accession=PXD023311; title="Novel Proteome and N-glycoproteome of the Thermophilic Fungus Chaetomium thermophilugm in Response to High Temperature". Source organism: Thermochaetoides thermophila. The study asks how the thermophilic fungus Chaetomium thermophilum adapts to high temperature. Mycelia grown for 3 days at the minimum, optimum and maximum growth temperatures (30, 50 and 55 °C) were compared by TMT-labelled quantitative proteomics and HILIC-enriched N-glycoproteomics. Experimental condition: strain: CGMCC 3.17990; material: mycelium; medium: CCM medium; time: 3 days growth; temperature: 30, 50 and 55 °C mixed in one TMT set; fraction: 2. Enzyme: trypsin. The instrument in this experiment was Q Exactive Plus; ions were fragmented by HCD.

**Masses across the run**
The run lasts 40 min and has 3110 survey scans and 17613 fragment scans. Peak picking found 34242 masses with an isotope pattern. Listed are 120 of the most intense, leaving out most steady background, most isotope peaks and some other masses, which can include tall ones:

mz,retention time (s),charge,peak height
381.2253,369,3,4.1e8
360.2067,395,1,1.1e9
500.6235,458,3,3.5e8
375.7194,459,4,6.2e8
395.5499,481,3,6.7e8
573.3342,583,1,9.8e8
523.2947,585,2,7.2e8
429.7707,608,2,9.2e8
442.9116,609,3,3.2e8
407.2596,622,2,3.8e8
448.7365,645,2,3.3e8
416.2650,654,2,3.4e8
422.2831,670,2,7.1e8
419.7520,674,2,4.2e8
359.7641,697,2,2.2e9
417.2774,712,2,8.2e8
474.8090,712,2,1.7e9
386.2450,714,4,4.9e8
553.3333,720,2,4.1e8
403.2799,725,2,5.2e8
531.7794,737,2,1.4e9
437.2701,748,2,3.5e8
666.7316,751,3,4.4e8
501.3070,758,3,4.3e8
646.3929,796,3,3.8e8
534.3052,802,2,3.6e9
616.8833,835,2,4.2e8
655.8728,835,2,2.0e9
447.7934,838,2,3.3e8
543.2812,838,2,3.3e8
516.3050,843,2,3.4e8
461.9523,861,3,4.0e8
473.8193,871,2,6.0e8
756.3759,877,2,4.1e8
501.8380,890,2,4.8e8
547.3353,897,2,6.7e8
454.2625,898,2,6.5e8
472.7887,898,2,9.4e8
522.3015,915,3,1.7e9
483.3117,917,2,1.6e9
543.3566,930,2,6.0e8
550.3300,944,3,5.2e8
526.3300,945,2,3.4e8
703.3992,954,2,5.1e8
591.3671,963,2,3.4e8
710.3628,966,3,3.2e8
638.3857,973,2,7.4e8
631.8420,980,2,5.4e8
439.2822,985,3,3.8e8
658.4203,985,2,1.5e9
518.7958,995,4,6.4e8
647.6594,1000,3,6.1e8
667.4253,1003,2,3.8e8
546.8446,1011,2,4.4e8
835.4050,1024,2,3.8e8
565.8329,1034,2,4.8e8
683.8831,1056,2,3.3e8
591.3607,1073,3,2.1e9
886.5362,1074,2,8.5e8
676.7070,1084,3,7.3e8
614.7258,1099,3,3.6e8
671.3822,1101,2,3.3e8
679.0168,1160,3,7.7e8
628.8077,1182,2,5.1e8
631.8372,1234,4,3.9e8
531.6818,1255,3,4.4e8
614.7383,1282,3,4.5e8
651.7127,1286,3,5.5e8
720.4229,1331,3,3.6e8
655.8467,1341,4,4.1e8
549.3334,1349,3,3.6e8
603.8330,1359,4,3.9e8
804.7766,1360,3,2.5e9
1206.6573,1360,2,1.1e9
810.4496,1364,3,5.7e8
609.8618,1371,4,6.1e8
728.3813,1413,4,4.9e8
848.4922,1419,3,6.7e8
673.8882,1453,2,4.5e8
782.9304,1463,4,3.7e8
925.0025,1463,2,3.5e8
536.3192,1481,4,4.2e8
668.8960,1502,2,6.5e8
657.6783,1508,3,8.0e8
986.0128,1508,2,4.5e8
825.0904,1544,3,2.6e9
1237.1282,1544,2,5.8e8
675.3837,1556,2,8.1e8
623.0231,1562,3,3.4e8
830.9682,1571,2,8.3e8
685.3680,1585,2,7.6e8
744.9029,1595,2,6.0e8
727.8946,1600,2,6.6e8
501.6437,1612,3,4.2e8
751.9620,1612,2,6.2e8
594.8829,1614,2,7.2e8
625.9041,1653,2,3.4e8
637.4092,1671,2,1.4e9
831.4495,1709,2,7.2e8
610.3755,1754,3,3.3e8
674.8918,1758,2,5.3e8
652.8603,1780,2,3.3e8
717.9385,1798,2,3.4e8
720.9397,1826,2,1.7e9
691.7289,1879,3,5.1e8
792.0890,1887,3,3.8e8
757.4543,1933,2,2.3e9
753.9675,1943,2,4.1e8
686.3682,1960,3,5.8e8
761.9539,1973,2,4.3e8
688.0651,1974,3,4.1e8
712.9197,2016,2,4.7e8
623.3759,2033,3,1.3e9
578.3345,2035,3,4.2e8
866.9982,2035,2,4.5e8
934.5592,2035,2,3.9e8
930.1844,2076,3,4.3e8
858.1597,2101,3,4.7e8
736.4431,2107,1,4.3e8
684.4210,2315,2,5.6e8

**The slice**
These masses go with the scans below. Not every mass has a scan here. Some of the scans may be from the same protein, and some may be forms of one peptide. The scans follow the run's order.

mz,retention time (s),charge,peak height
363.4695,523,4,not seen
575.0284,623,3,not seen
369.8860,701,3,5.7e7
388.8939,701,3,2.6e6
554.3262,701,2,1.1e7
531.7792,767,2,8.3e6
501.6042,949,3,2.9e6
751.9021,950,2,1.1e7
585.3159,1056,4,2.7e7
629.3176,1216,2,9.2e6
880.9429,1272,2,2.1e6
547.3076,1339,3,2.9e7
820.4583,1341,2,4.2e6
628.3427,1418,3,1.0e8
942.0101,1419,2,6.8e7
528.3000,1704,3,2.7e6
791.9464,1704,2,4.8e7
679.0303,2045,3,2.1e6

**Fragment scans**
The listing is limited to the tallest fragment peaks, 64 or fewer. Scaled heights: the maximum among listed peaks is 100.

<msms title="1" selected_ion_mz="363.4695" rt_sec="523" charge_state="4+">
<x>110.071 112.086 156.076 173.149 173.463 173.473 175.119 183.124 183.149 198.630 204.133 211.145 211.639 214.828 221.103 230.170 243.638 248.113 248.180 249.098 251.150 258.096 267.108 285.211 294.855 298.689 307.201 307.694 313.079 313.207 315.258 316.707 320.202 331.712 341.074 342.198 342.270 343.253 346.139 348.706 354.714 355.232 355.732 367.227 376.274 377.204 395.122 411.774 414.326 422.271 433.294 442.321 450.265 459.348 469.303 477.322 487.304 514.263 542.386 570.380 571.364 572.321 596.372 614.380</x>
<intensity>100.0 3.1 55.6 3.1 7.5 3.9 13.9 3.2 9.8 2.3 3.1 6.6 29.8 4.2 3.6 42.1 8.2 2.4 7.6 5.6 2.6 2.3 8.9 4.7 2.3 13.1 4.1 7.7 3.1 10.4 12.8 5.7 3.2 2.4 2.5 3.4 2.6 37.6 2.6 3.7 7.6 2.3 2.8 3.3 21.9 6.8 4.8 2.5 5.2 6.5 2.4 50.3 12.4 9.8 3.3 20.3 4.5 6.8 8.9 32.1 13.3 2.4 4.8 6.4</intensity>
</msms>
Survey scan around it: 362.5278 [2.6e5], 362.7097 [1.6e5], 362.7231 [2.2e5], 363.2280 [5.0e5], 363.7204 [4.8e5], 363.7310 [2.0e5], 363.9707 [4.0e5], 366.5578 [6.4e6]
ID: (tmt)-M(ox)HPLLHTK(tmt)
ID confidence: 0.55
Fragment assignments: 110.07 = Imm-H, 230.17 = whole tag, 298.69 = y_3-H2O(2+), 307.69 = y_3(2+), 313.21 = y_6(3+), 355.23 = y_4-H2O(2+), 376.27 = y_1, 377.20 = b_1, 411.77 = y_5-H2O(2+), 450.27 = b_2-CH4SO, 469.30 = y_6(2+), 477.32 = y_2, 514.26 = b_2, 596.37 = y_3-H2O, 614.38 = y_3

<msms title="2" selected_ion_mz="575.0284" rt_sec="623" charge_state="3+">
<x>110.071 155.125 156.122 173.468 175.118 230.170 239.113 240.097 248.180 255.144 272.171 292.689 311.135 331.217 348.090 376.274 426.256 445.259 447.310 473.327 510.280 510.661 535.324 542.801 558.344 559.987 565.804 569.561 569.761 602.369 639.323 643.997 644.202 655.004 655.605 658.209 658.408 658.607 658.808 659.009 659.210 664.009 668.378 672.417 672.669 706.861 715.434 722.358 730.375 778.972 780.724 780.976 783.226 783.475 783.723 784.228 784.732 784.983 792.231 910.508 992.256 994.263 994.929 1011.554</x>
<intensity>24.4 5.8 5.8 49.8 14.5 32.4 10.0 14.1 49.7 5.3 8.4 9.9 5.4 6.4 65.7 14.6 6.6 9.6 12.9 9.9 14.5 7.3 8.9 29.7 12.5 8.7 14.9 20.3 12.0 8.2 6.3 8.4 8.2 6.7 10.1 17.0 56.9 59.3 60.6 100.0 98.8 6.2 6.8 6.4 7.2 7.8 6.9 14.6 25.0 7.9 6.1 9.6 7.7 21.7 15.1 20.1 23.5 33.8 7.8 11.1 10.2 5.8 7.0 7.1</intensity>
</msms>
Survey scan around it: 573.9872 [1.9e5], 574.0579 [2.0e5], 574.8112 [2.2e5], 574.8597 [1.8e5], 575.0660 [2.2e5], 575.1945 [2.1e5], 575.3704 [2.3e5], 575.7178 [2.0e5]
ID: no peptide assigned

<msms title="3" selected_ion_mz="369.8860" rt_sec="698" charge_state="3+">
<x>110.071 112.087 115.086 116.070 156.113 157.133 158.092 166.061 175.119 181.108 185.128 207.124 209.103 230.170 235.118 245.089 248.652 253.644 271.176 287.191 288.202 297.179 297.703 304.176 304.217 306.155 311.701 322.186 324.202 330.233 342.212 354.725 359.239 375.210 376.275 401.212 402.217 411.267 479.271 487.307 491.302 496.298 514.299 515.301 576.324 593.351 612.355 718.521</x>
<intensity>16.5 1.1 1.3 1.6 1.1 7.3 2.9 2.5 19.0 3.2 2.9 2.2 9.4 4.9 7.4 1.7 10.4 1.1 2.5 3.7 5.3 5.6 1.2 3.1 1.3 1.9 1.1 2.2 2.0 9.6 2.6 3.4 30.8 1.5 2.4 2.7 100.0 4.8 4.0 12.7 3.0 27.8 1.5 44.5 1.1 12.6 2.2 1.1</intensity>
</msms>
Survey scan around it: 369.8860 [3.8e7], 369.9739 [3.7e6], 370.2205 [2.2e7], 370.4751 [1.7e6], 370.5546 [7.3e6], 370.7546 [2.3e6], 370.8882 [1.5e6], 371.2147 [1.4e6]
ID: (tmt)-GDLPHAIR
ID confidence: 0.99
Fragment assignments: 110.07 = Imm-H, 112.09 = Imm-R-NH3, 157.13 = int(AI-CO), 158.09 = y_1-NH3, 175.12 = y_1, 181.11 = int(HA-CO), 185.13 = int(AI), 207.12 = int(PH-CO), 209.10 = int(HA), 230.17 = whole tag, 235.12 = int(PH), 248.65 = y_4(2+), 271.18 = y_2-NH3, 287.19 = b_1, 288.20 = y_2, 297.18 = y_5(2+), 306.16 = int(PHA), 322.19 = int(HAI), 342.21 = y_3-NH3, 359.24 = y_3, 375.21 = b_5(2+), 402.22 = b_2, 479.27 = y_4-NH3, 487.31 = a_3, 496.30 = y_4, 515.30 = b_3, 576.32 = y_5-NH3, 593.35 = y_5, 612.36 = b_4

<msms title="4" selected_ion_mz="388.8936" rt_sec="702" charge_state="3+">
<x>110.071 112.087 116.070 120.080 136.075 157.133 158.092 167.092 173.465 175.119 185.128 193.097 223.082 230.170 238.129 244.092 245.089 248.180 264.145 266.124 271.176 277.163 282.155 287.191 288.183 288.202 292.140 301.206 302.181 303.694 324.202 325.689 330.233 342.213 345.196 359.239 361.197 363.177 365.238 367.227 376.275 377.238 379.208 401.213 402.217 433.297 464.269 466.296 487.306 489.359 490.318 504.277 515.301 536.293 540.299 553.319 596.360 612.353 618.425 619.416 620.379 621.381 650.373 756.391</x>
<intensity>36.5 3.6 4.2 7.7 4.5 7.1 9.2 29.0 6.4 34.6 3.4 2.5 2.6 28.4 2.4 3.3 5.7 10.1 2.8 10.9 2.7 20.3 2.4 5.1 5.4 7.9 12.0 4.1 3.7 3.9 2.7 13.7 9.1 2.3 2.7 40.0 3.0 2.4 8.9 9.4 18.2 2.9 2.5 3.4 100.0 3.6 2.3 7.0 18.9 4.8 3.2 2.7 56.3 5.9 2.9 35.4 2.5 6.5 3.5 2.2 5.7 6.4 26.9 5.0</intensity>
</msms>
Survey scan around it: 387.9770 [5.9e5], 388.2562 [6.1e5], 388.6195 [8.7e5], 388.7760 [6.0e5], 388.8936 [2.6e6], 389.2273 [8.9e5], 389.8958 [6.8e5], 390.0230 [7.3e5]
Relative to scan 3, the neutral mass is about 57.02 Da heavier. Recurring here: scan 3's b_1, b_2, b_3, b_4, y_1, y_2 and y_3. Shifted by that mass, divided by the ion's charge: scan 3's y_4 to 553.32, y_4(2+) to 277.16, y_5 to 650.37, y_5(2+) to 325.69.
ID: (tmt)-GDLPH(cam)AIR
ID confidence: 0.90
Fragment assignments: 110.07 = Imm-H, 112.09 = Imm-R-NH3, 157.13 = int(AI-CO), 158.09 = y_1-NH3, 175.12 = y_1, 185.13 = int(AI), 230.17 = whole tag, 238.13 = int(H(cam)A-CO), 264.15 = int(PH(cam)-CO), 266.12 = int(H(cam)A), 271.18 = y_2-NH3, 277.16 = y_4(2+), 287.19 = b_1, 288.20 = y_2, 292.14 = int(PH(cam)), 325.69 = y_5(2+), 342.21 = y_3-NH3, 359.24 = y_3, 363.18 = int(PH(cam)A), 379.21 = int(H(cam)AI), 402.22 = b_2, 487.31 = a_3, 515.30 = b_3, 536.29 = y_4-NH3, 553.32 = y_4, 612.35 = b_4, 650.37 = y_5

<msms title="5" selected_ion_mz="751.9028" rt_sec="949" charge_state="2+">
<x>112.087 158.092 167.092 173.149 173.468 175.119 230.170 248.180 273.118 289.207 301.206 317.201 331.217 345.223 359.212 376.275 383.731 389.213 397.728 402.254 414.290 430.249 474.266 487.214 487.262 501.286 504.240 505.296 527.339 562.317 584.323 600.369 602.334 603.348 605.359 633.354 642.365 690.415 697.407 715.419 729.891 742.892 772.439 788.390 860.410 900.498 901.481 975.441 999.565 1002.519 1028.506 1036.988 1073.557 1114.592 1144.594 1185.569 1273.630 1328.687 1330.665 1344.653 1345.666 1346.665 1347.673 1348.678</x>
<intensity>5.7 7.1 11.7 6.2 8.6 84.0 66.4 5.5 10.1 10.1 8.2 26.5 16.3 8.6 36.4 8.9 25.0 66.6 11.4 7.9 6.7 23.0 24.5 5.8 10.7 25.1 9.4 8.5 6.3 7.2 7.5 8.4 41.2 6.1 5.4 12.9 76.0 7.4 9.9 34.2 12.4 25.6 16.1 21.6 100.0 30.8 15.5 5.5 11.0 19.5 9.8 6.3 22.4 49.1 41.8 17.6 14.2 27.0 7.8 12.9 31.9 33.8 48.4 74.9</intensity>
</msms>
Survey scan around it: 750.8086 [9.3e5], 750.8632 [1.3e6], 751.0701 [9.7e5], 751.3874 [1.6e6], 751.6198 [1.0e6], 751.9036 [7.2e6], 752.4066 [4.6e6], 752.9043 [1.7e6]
ID: (tmt)-EAATIGQVDVDR
ID confidence: 0.99
Fragment assignments: 112.09 = Imm-R-NH3, 158.09 = y_1-NH3, 175.12 = y_1, 230.17 = whole tag, 273.12 = y_2-NH3, 331.22 = a_1, 359.21 = b_1, 389.21 = y_3, 402.25 = a_2, 430.25 = b_2, 487.21 = y_4-NH3, 501.29 = b_3, 504.24 = y_4, 584.32 = b_4-H2O, 602.33 = b_4, 697.41 = b_5-H2O, 715.42 = b_5, 742.89 = precursor-H2O(2+), 772.44 = b_6, 788.39 = y_7, 900.50 = b_7, 999.57 = b_8, 1002.52 = y_9, 1073.56 = y_10, 1114.59 = b_9, 1144.59 = y_11, 1328.69 = b_11
Likely interfering peptide: (tmt)-SPIDPSSDEGIR/2 at m/z 751.39, with 345.22 = y_3, 474.27 = y_4, 527.34 = b_3, 642.37 = b_4, 860.41 = y_8, 975.44 = y_9, 1028.51 = b_8, 1185.57 = y_11

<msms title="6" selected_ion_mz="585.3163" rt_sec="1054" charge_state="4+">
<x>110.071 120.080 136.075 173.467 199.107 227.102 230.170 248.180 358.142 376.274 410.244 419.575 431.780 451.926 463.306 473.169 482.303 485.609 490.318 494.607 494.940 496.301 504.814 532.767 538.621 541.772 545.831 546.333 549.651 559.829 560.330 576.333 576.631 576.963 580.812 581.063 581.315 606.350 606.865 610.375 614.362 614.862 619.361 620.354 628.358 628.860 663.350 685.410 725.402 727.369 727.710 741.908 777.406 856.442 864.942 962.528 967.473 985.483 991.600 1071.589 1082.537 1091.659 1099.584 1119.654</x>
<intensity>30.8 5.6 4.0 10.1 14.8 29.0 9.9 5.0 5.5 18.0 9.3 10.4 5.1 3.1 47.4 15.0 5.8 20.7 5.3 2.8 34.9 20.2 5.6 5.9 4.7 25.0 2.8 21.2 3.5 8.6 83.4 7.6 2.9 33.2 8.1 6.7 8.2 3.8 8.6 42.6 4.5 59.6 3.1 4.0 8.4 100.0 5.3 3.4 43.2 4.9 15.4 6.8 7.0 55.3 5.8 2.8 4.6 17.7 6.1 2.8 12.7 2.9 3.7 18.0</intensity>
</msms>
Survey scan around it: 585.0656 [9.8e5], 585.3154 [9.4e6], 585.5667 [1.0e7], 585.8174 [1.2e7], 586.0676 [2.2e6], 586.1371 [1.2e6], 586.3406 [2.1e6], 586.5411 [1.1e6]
ID: (tmt)-K(tmt)FQEQHPEMDFSK(tmt)
ID confidence: 0.99
Fragment assignments: 110.07 = Imm-H, 120.08 = Imm-F, 199.11 = int(PE-CO), 227.10 = int(PE), 230.17 = whole tag, 358.14 = int(PEM), 376.27 = y_1, 419.58 = b_6(3+), 431.78 = b_3(2+), 451.93 = b_7(3+), 463.31 = y_2, 473.17 = int(PEMD), 494.94 = b_8(3+), 496.30 = b_4(2+), 532.77 = y_7-H2O(2+), 538.62 = b_9(3+), 541.77 = y_7(2+), 560.33 = b_5(2+), 576.96 = b_10(3+), 580.81 = precursor-H2O(4+), 581.06 = precursor-NH3(4+), 581.32 = precursor-NH3(4+) 13C, 610.38 = y_3, 628.86 = b_6(2+), 725.40 = y_4, 741.91 = b_8(2+), 856.44 = y_5, 864.94 = b_10(2+), 967.47 = y_6-H2O, 985.48 = y_6, 991.60 = b_4, 1082.54 = y_7, 1091.66 = a_5, 1119.65 = b_5

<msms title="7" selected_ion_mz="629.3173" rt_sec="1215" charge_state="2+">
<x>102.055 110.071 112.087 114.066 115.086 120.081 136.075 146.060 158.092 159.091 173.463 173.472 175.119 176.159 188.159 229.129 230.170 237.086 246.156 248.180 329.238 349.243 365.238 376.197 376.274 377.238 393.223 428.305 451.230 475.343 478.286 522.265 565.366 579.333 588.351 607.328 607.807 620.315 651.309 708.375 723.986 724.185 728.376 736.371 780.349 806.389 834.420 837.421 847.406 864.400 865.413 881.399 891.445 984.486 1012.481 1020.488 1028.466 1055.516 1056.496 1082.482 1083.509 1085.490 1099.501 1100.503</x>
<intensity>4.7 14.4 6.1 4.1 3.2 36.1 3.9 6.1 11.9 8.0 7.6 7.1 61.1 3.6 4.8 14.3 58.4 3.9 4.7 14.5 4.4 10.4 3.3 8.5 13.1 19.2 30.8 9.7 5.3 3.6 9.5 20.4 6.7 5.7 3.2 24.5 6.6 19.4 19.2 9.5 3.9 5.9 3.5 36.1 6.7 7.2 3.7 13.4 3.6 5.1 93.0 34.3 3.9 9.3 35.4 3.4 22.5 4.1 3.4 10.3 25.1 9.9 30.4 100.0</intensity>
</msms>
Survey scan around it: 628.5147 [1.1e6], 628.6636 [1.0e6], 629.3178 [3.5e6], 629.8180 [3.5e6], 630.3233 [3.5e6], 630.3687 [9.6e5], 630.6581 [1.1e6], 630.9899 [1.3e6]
ID: (tmt)-FTEEEFAR
ID confidence: 0.99
Fragment assignments: 102.06 = Imm-E, 112.09 = Imm-R-NH3, 120.08 = Imm-F, 158.09 = y_1-NH3, 175.12 = y_1, 229.13 = y_2-NH3, 230.17 = whole tag, 246.16 = y_2, 349.24 = a_1, 376.20 = y_3-NH3, 377.24 = b_1, 393.22 = y_3, 478.29 = b_2, 522.27 = y_4, 579.33 = a_3, 607.33 = b_3, 620.32 = precursor-H2O(2+), 651.31 = y_5, 708.38 = a_4, 736.37 = b_4, 780.35 = y_6, 837.42 = a_5, 847.41 = b_5-H2O, 865.41 = b_5, 881.40 = y_7, 984.49 = a_6, 1012.48 = b_6, 1055.52 = a_7, 1083.51 = b_7

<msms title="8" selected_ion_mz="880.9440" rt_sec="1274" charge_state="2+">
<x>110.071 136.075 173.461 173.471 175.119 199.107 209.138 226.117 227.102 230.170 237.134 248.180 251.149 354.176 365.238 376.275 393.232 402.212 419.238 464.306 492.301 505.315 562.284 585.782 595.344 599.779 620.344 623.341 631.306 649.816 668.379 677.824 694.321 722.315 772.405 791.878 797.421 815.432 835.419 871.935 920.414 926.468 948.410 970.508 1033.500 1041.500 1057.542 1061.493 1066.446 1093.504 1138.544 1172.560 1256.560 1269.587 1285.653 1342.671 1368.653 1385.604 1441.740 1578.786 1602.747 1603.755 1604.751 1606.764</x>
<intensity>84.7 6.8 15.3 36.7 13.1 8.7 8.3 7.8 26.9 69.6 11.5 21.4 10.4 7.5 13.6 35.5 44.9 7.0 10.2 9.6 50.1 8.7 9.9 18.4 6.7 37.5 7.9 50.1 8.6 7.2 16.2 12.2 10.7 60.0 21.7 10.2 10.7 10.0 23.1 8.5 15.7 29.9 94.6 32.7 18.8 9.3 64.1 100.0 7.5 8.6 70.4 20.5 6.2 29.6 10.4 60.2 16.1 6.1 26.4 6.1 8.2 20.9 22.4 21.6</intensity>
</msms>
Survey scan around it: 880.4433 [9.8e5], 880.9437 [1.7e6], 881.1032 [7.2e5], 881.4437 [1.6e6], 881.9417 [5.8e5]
ID: (tmt)-YVMPDEEYEK(tmt)
ID confidence: 0.99
Fragment assignments: 136.08 = Imm-Y, 230.17 = whole tag, 365.24 = a_1, 376.28 = y_1, 393.23 = b_1, 464.31 = a_2, 492.30 = b_2, 505.32 = y_2, 595.34 = a_3, 623.34 = b_3, 668.38 = y_3, 797.42 = y_4, 835.42 = b_5, 871.94 = precursor-H2O(2+), 926.47 = y_5, 1041.50 = y_6, 1093.50 = b_7, 1138.54 = y_7, 1256.56 = b_8, 1269.59 = y_8, 1368.65 = y_9, 1385.60 = b_9

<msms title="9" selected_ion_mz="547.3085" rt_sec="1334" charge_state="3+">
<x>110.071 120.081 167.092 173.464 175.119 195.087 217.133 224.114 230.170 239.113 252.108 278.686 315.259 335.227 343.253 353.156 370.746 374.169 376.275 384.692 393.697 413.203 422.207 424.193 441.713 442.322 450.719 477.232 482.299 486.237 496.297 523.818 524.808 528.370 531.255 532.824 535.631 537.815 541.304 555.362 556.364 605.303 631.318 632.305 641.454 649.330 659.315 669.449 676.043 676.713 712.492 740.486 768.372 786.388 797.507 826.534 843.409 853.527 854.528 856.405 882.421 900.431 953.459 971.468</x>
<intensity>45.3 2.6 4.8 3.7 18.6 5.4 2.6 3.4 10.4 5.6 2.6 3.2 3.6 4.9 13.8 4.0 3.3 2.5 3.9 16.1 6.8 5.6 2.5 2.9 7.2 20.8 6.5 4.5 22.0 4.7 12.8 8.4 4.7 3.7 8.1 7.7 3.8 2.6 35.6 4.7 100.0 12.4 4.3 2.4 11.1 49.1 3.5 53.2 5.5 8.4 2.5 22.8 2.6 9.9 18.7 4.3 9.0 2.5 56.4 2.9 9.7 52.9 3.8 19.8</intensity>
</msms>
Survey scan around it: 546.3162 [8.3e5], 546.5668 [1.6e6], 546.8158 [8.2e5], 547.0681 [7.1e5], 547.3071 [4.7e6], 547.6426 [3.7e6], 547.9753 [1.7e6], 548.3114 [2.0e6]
ID: (tmt)-LVNLAGGHTPFER
ID confidence: 0.99
Fragment assignments: 110.07 = Imm-H, 120.08 = Imm-F, 167.09 = int(GH-CO), 175.12 = y_1, 195.09 = int(GH), 230.17 = whole tag, 239.11 = int(HT), 252.11 = int(GGH), 315.26 = a_1, 343.25 = b_1, 353.16 = int(GGHT), 374.17 = int(PFE), 384.69 = y_6-H2O(2+), 393.70 = y_6(2+), 413.20 = y_7-H2O(2+), 422.21 = y_7(2+), 441.71 = y_8-H2O(2+), 442.32 = b_2, 450.72 = y_8(2+), 477.23 = y_9-H2O(2+), 486.24 = y_9(2+), 496.30 = b_8(2+), 528.37 = a_3, 531.26 = y_4-NH3, 537.82 = b_9-H2O(2+), 541.30 = precursor-H2O(3+), 556.36 = b_3, 631.32 = y_5-H2O, 632.31 = y_5-NH3, 641.45 = a_4, 649.33 = y_5, 669.45 = b_4, 712.49 = a_5, 740.49 = b_5, 768.37 = y_6-H2O, 786.39 = y_6, 797.51 = b_6, 826.53 = a_7, 843.41 = y_7, 854.53 = b_7, 882.42 = y_8-H2O, 900.43 = y_8, 953.46 = y_9-H2O, 971.47 = y_9

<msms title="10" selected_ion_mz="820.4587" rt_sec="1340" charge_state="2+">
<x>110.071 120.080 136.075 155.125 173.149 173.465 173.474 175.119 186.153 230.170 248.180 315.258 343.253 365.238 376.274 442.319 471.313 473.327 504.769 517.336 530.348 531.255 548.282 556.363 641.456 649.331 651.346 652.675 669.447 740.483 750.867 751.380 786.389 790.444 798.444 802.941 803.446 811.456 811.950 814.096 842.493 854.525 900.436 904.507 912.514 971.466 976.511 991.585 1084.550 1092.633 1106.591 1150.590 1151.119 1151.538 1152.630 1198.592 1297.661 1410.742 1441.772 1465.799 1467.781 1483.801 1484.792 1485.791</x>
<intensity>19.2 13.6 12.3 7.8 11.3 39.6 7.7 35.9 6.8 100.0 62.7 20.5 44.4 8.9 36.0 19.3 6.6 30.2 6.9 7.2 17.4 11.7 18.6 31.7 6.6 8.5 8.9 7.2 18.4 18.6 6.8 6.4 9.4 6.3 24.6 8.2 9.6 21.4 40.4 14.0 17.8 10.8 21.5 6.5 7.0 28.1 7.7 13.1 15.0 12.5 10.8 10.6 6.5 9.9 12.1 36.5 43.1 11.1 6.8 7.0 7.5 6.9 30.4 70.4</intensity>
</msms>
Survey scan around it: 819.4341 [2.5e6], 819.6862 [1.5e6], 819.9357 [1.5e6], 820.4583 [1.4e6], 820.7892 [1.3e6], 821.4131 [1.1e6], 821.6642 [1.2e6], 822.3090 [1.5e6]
Same neutral mass as scan 9, in a different charge state and at about the same time. Shared peaks include that scan's b_4, b_5, b_7, y_1, y_5, y_6, y_8 and y_9.
ID: (tmt)-LVNLAGGHTPFER
ID confidence: 0.99
Fragment assignments: 110.07 = Imm-H, 120.08 = Imm-F, 175.12 = y_1, 230.17 = whole tag, 315.26 = a_1, 343.25 = b_1, 442.32 = b_2, 531.26 = y_4-NH3, 548.28 = y_4, 556.36 = b_3, 641.46 = a_4, 649.33 = y_5, 669.45 = b_4, 740.48 = b_5, 786.39 = y_6, 811.46 = precursor-H2O(2+), 811.95 = precursor-NH3(2+), 854.53 = b_7, 900.44 = y_8, 971.47 = y_9, 991.59 = b_8, 1084.55 = y_10, 1092.63 = b_9, 1198.59 = y_11, 1297.66 = y_12, 1465.80 = b_12

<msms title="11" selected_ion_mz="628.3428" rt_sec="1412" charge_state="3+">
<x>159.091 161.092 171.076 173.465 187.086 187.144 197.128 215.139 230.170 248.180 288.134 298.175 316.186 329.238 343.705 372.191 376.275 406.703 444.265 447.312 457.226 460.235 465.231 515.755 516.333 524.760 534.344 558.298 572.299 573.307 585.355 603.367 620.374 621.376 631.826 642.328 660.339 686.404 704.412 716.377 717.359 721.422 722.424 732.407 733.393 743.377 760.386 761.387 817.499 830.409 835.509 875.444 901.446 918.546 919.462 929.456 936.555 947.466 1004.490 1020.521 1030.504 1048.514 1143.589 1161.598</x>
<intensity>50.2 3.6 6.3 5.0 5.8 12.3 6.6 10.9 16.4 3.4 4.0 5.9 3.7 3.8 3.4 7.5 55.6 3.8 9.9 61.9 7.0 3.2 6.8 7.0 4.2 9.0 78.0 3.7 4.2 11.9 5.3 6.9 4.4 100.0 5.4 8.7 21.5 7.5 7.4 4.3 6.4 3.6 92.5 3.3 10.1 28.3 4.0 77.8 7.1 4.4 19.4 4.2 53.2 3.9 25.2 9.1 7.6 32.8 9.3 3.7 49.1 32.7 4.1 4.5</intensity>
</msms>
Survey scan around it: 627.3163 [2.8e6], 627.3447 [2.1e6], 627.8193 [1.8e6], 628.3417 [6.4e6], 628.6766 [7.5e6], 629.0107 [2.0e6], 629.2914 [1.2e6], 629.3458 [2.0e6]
ID: (tmt)-VDESTWTLTSSAK(tmt)
ID confidence: 0.99
Fragment assignments: 159.09 = Imm-W, 187.14 = int(TL-CO), 197.13 = int(TL-H2O), 215.14 = int(TL), 230.17 = whole tag, 288.13 = int(TW), 298.18 = int(TLT-H2O), 316.19 = int(TLT), 329.24 = b_1, 376.28 = y_1, 444.27 = b_2, 447.31 = y_2, 516.33 = y_3-H2O, 534.34 = y_3, 573.31 = b_3, 603.37 = y_4-H2O, 621.38 = y_4, 642.33 = b_4-H2O, 660.34 = b_4, 704.41 = y_5-H2O, 722.42 = y_5, 733.39 = a_5, 743.38 = b_5-H2O, 761.39 = b_5, 817.50 = y_6-H2O, 835.51 = y_6, 918.55 = y_7-H2O, 929.46 = b_6-H2O, 936.56 = y_7, 947.47 = b_6, 1020.52 = a_7, 1030.50 = b_7-H2O, 1048.51 = b_7, 1143.59 = b_8-H2O, 1161.60 = b_8

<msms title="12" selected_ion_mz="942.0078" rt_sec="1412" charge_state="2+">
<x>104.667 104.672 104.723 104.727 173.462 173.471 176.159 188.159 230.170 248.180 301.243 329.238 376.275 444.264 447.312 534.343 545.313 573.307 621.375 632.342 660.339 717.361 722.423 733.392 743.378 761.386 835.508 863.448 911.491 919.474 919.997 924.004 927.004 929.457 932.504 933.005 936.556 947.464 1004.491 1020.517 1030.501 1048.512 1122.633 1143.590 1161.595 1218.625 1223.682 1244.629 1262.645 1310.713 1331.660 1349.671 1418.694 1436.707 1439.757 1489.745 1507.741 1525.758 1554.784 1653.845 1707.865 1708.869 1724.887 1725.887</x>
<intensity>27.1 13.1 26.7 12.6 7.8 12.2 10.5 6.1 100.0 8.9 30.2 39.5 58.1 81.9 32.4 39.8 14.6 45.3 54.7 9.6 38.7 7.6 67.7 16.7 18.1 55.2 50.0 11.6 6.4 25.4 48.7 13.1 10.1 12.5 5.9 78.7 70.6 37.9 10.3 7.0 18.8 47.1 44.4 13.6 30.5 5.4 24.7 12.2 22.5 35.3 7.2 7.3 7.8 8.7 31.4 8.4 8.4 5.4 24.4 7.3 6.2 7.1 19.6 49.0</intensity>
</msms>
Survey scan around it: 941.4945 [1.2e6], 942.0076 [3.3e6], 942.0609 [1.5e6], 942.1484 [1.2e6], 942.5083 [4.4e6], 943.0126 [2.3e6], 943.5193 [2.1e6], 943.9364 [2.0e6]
The same neutral mass as scan 11, at another charge and at about the same time. Shared peaks include that scan's b_8, y_1, y_2, y_3, y_4, y_5, y_6 and y_7.
ID: (tmt)-VDESTWTLTSSAK(tmt)
ID confidence: 0.99
Fragment assignments: 230.17 = whole tag, 301.24 = a_1, 329.24 = b_1, 376.28 = y_1, 444.26 = b_2, 447.31 = y_2, 534.34 = y_3, 545.31 = a_3, 573.31 = b_3, 621.38 = y_4, 632.34 = a_4, 660.34 = b_4, 722.42 = y_5, 733.39 = a_5, 743.38 = b_5-H2O, 761.39 = b_5, 835.51 = y_6, 919.47 = a_6, 929.46 = b_6-H2O, 933.01 = precursor-H2O(2+), 936.56 = y_7, 947.46 = b_6, 1020.52 = a_7, 1030.50 = b_7-H2O, 1048.51 = b_7, 1122.63 = y_8, 1143.59 = b_8-H2O, 1161.60 = b_8, 1223.68 = y_9, 1244.63 = b_9-H2O, 1262.65 = b_9, 1310.71 = y_10, 1331.66 = b_10-H2O, 1349.67 = b_10, 1418.69 = b_11-H2O, 1436.71 = b_11, 1439.76 = y_11, 1489.75 = b_12-H2O, 1507.74 = b_12, 1554.78 = y_12

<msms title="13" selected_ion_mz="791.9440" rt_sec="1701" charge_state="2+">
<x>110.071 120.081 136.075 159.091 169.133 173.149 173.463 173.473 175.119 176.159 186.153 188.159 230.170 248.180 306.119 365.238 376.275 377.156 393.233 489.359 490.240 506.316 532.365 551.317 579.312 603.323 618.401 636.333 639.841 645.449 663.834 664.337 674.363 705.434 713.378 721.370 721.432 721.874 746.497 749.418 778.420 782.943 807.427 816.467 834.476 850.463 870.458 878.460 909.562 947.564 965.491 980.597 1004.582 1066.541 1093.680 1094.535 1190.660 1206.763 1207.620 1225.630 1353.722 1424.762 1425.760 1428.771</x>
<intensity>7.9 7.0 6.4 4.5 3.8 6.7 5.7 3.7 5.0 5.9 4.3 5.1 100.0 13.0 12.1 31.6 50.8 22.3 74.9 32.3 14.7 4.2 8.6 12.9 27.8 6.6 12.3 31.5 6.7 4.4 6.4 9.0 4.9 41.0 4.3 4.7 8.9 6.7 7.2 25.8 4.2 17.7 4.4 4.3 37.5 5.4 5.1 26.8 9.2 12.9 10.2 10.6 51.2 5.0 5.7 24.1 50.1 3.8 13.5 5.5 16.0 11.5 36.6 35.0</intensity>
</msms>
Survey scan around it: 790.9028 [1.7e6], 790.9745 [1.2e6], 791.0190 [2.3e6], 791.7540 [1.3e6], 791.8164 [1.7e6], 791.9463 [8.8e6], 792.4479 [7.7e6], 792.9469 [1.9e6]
ID: (tmt)-YWGIESELK(tmt)
ID confidence: 0.99
Fragment assignments: 136.08 = Imm-Y, 159.09 = Imm-W, 230.17 = whole tag, 365.24 = a_1, 376.28 = y_1, 393.23 = b_1, 489.36 = y_2, 551.32 = a_2, 579.31 = b_2, 618.40 = y_3, 636.33 = b_3, 705.43 = y_4, 749.42 = b_4, 782.94 = precursor-H2O(2+), 816.47 = y_5-H2O, 834.48 = y_5, 850.46 = a_5, 878.46 = b_5, 947.56 = y_6, 965.49 = b_6, 1004.58 = y_7, 1066.54 = a_7, 1094.54 = b_7, 1190.66 = y_8, 1207.62 = b_8

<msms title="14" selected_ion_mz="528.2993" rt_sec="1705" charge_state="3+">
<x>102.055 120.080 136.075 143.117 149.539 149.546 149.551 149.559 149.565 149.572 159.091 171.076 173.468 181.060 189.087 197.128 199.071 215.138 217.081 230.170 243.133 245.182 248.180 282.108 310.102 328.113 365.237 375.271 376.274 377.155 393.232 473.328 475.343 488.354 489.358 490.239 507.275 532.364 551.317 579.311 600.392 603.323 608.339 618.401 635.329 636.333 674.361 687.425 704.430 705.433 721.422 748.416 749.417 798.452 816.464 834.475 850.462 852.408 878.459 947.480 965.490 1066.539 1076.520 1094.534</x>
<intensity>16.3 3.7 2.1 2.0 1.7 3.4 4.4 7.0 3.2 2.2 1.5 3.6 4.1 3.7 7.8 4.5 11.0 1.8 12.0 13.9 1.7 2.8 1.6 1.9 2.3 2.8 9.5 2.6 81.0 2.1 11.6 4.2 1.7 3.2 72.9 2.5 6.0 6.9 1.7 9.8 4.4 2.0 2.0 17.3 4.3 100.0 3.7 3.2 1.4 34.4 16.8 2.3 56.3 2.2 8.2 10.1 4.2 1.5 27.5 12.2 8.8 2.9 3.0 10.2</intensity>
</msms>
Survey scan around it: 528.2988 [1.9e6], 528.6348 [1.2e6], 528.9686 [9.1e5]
Same neutral mass as scan 13, at another charge and at about the same time. Recurring here: that scan's b_5, b_6, b_7, y_1, y_2, y_3, y_4 and y_5.
ID: (tmt)-YWGIESELK(tmt)
ID confidence: 0.99
Fragment assignments: 102.06 = Imm-E, 136.08 = Imm-Y, 159.09 = Imm-W, 189.09 = int(ES-CO), 199.07 = int(ES-H2O), 215.14 = int(IE-CO), 217.08 = int(ES), 230.17 = whole tag, 243.13 = int(IE), 245.18 = y_2(2+), 365.24 = a_1, 376.27 = y_1, 393.23 = b_1, 489.36 = y_2, 551.32 = a_2, 579.31 = b_2, 600.39 = y_3-H2O, 608.34 = a_3, 618.40 = y_3, 636.33 = b_3, 687.43 = y_4-H2O, 705.43 = y_4, 721.42 = a_4, 749.42 = b_4, 816.46 = y_5-H2O, 834.48 = y_5, 850.46 = a_5, 878.46 = b_5, 947.48 = b_6-H2O, 965.49 = b_6, 1066.54 = a_7, 1076.52 = b_7-H2O, 1094.53 = b_7

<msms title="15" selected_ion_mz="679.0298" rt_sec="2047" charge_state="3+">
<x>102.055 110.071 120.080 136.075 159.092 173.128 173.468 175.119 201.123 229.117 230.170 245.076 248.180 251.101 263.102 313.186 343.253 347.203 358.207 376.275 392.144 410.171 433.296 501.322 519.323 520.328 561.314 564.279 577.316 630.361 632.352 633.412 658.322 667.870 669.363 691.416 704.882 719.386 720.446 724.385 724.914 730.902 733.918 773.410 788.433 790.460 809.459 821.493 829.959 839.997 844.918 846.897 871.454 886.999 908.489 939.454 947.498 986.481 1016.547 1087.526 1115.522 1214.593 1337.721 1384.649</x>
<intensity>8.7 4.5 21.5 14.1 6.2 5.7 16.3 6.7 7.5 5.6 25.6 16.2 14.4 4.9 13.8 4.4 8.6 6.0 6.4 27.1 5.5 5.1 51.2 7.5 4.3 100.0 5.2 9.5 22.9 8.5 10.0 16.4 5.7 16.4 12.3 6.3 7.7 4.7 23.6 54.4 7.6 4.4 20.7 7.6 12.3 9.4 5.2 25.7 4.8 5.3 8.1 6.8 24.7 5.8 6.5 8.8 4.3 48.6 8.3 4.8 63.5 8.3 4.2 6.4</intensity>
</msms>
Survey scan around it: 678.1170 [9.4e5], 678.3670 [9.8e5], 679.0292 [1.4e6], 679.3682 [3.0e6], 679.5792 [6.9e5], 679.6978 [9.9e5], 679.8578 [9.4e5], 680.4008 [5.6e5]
ID: (tmt)-EFAFFDEVTSISGK(tmt)
ID confidence: 0.99
Fragment assignments: 102.06 = Imm-E, 120.08 = Imm-F, 173.13 = int(VT-CO), 201.12 = int(VT), 229.12 = int(EV), 230.17 = whole tag, 245.08 = int(DE), 263.10 = int(FD), 376.28 = y_1, 392.14 = int(FDE), 410.17 = int(FFD), 433.30 = y_2, 520.33 = y_3, 577.32 = b_3, 633.41 = y_4, 720.45 = y_5, 724.39 = b_4, 821.49 = y_6, 871.45 = b_5, 986.48 = b_6, 1087.53 = a_7, 1115.52 = b_7, 1214.59 = b_8, 1384.65 = b_10-H2O

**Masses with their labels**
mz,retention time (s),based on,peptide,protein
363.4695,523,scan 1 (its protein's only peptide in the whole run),(tmt)-M(ox)HPLLHTK(tmt) (uncertain),"COX assembly mitochondrial protein (G0SBK6), if the peptide is right (rests on one peptide)"
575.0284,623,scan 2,not assigned,-
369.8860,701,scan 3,(tmt)-GDLPHAIR,Nuclear movement protein nudC (G0SF47)
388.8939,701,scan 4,(tmt)-GDLPH(cam)AIR,Nuclear movement protein nudC (G0SF47)
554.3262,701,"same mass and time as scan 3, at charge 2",(tmt)-GDLPHAIR,Nuclear movement protein nudC (G0SF47)
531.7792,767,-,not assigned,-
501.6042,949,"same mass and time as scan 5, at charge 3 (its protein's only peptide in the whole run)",(tmt)-EAATIGQVDVDR,AB hydrolase-1 domain-containing protein (G0RYS6) (rests on one peptide)
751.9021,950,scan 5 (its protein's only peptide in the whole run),(tmt)-EAATIGQVDVDR,AB hydrolase-1 domain-containing protein (G0RYS6) (rests on one peptide)
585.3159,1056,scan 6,(tmt)-K(tmt)FQEQHPEMDFSK(tmt),Nuclear movement protein nudC (G0SF47)
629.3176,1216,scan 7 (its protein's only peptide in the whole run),(tmt)-FTEEEFAR,"GDP-Man:Man(3)GlcNAc(2)-PP-Dol alpha-1,2-mannosyltransferase (G0S238) (rests on one peptide)"
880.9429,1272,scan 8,(tmt)-YVMPDEEYEK(tmt),CAP-Gly domain-containing protein (G0S014)
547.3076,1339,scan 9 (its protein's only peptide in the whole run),(tmt)-LVNLAGGHTPFER,Putative UPF0619 GPI-anchored membrane protein (G0SFW3) (rests on one peptide)
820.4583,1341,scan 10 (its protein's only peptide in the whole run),(tmt)-LVNLAGGHTPFER,Putative UPF0619 GPI-anchored membrane protein (G0SFW3) (rests on one peptide)
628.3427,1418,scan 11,(tmt)-VDESTWTLTSSAK(tmt),Nuclear movement protein nudC (G0SF47)
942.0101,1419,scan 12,(tmt)-VDESTWTLTSSAK(tmt),Nuclear movement protein nudC (G0SF47)
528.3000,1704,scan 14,(tmt)-YWGIESELK(tmt),CAP-Gly domain-containing protein (G0S014)
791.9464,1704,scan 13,(tmt)-YWGIESELK(tmt),CAP-Gly domain-containing protein (G0S014)
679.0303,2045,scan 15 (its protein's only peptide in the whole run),(tmt)-EFAFFDEVTSISGK(tmt),1-phosphatidylinositol 4-kinase (G0S0J6) (rests on one peptide)

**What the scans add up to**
- Scans 3, 4, 6, 11 and 12: 3 peptides of Nuclear movement protein nudC (CTHT_0060780, G0SF47, Chaetomium thermophilum). These scans cover residues 96-116 and 196-208 of its 212 residues.
- Scans 8, 13 and 14: 2 peptides of CAP-Gly domain-containing protein (CTHT_0008380, G0S014, Chaetomium thermophilum). These scans cover residues 101-110 and 205-213 of its 240 residues.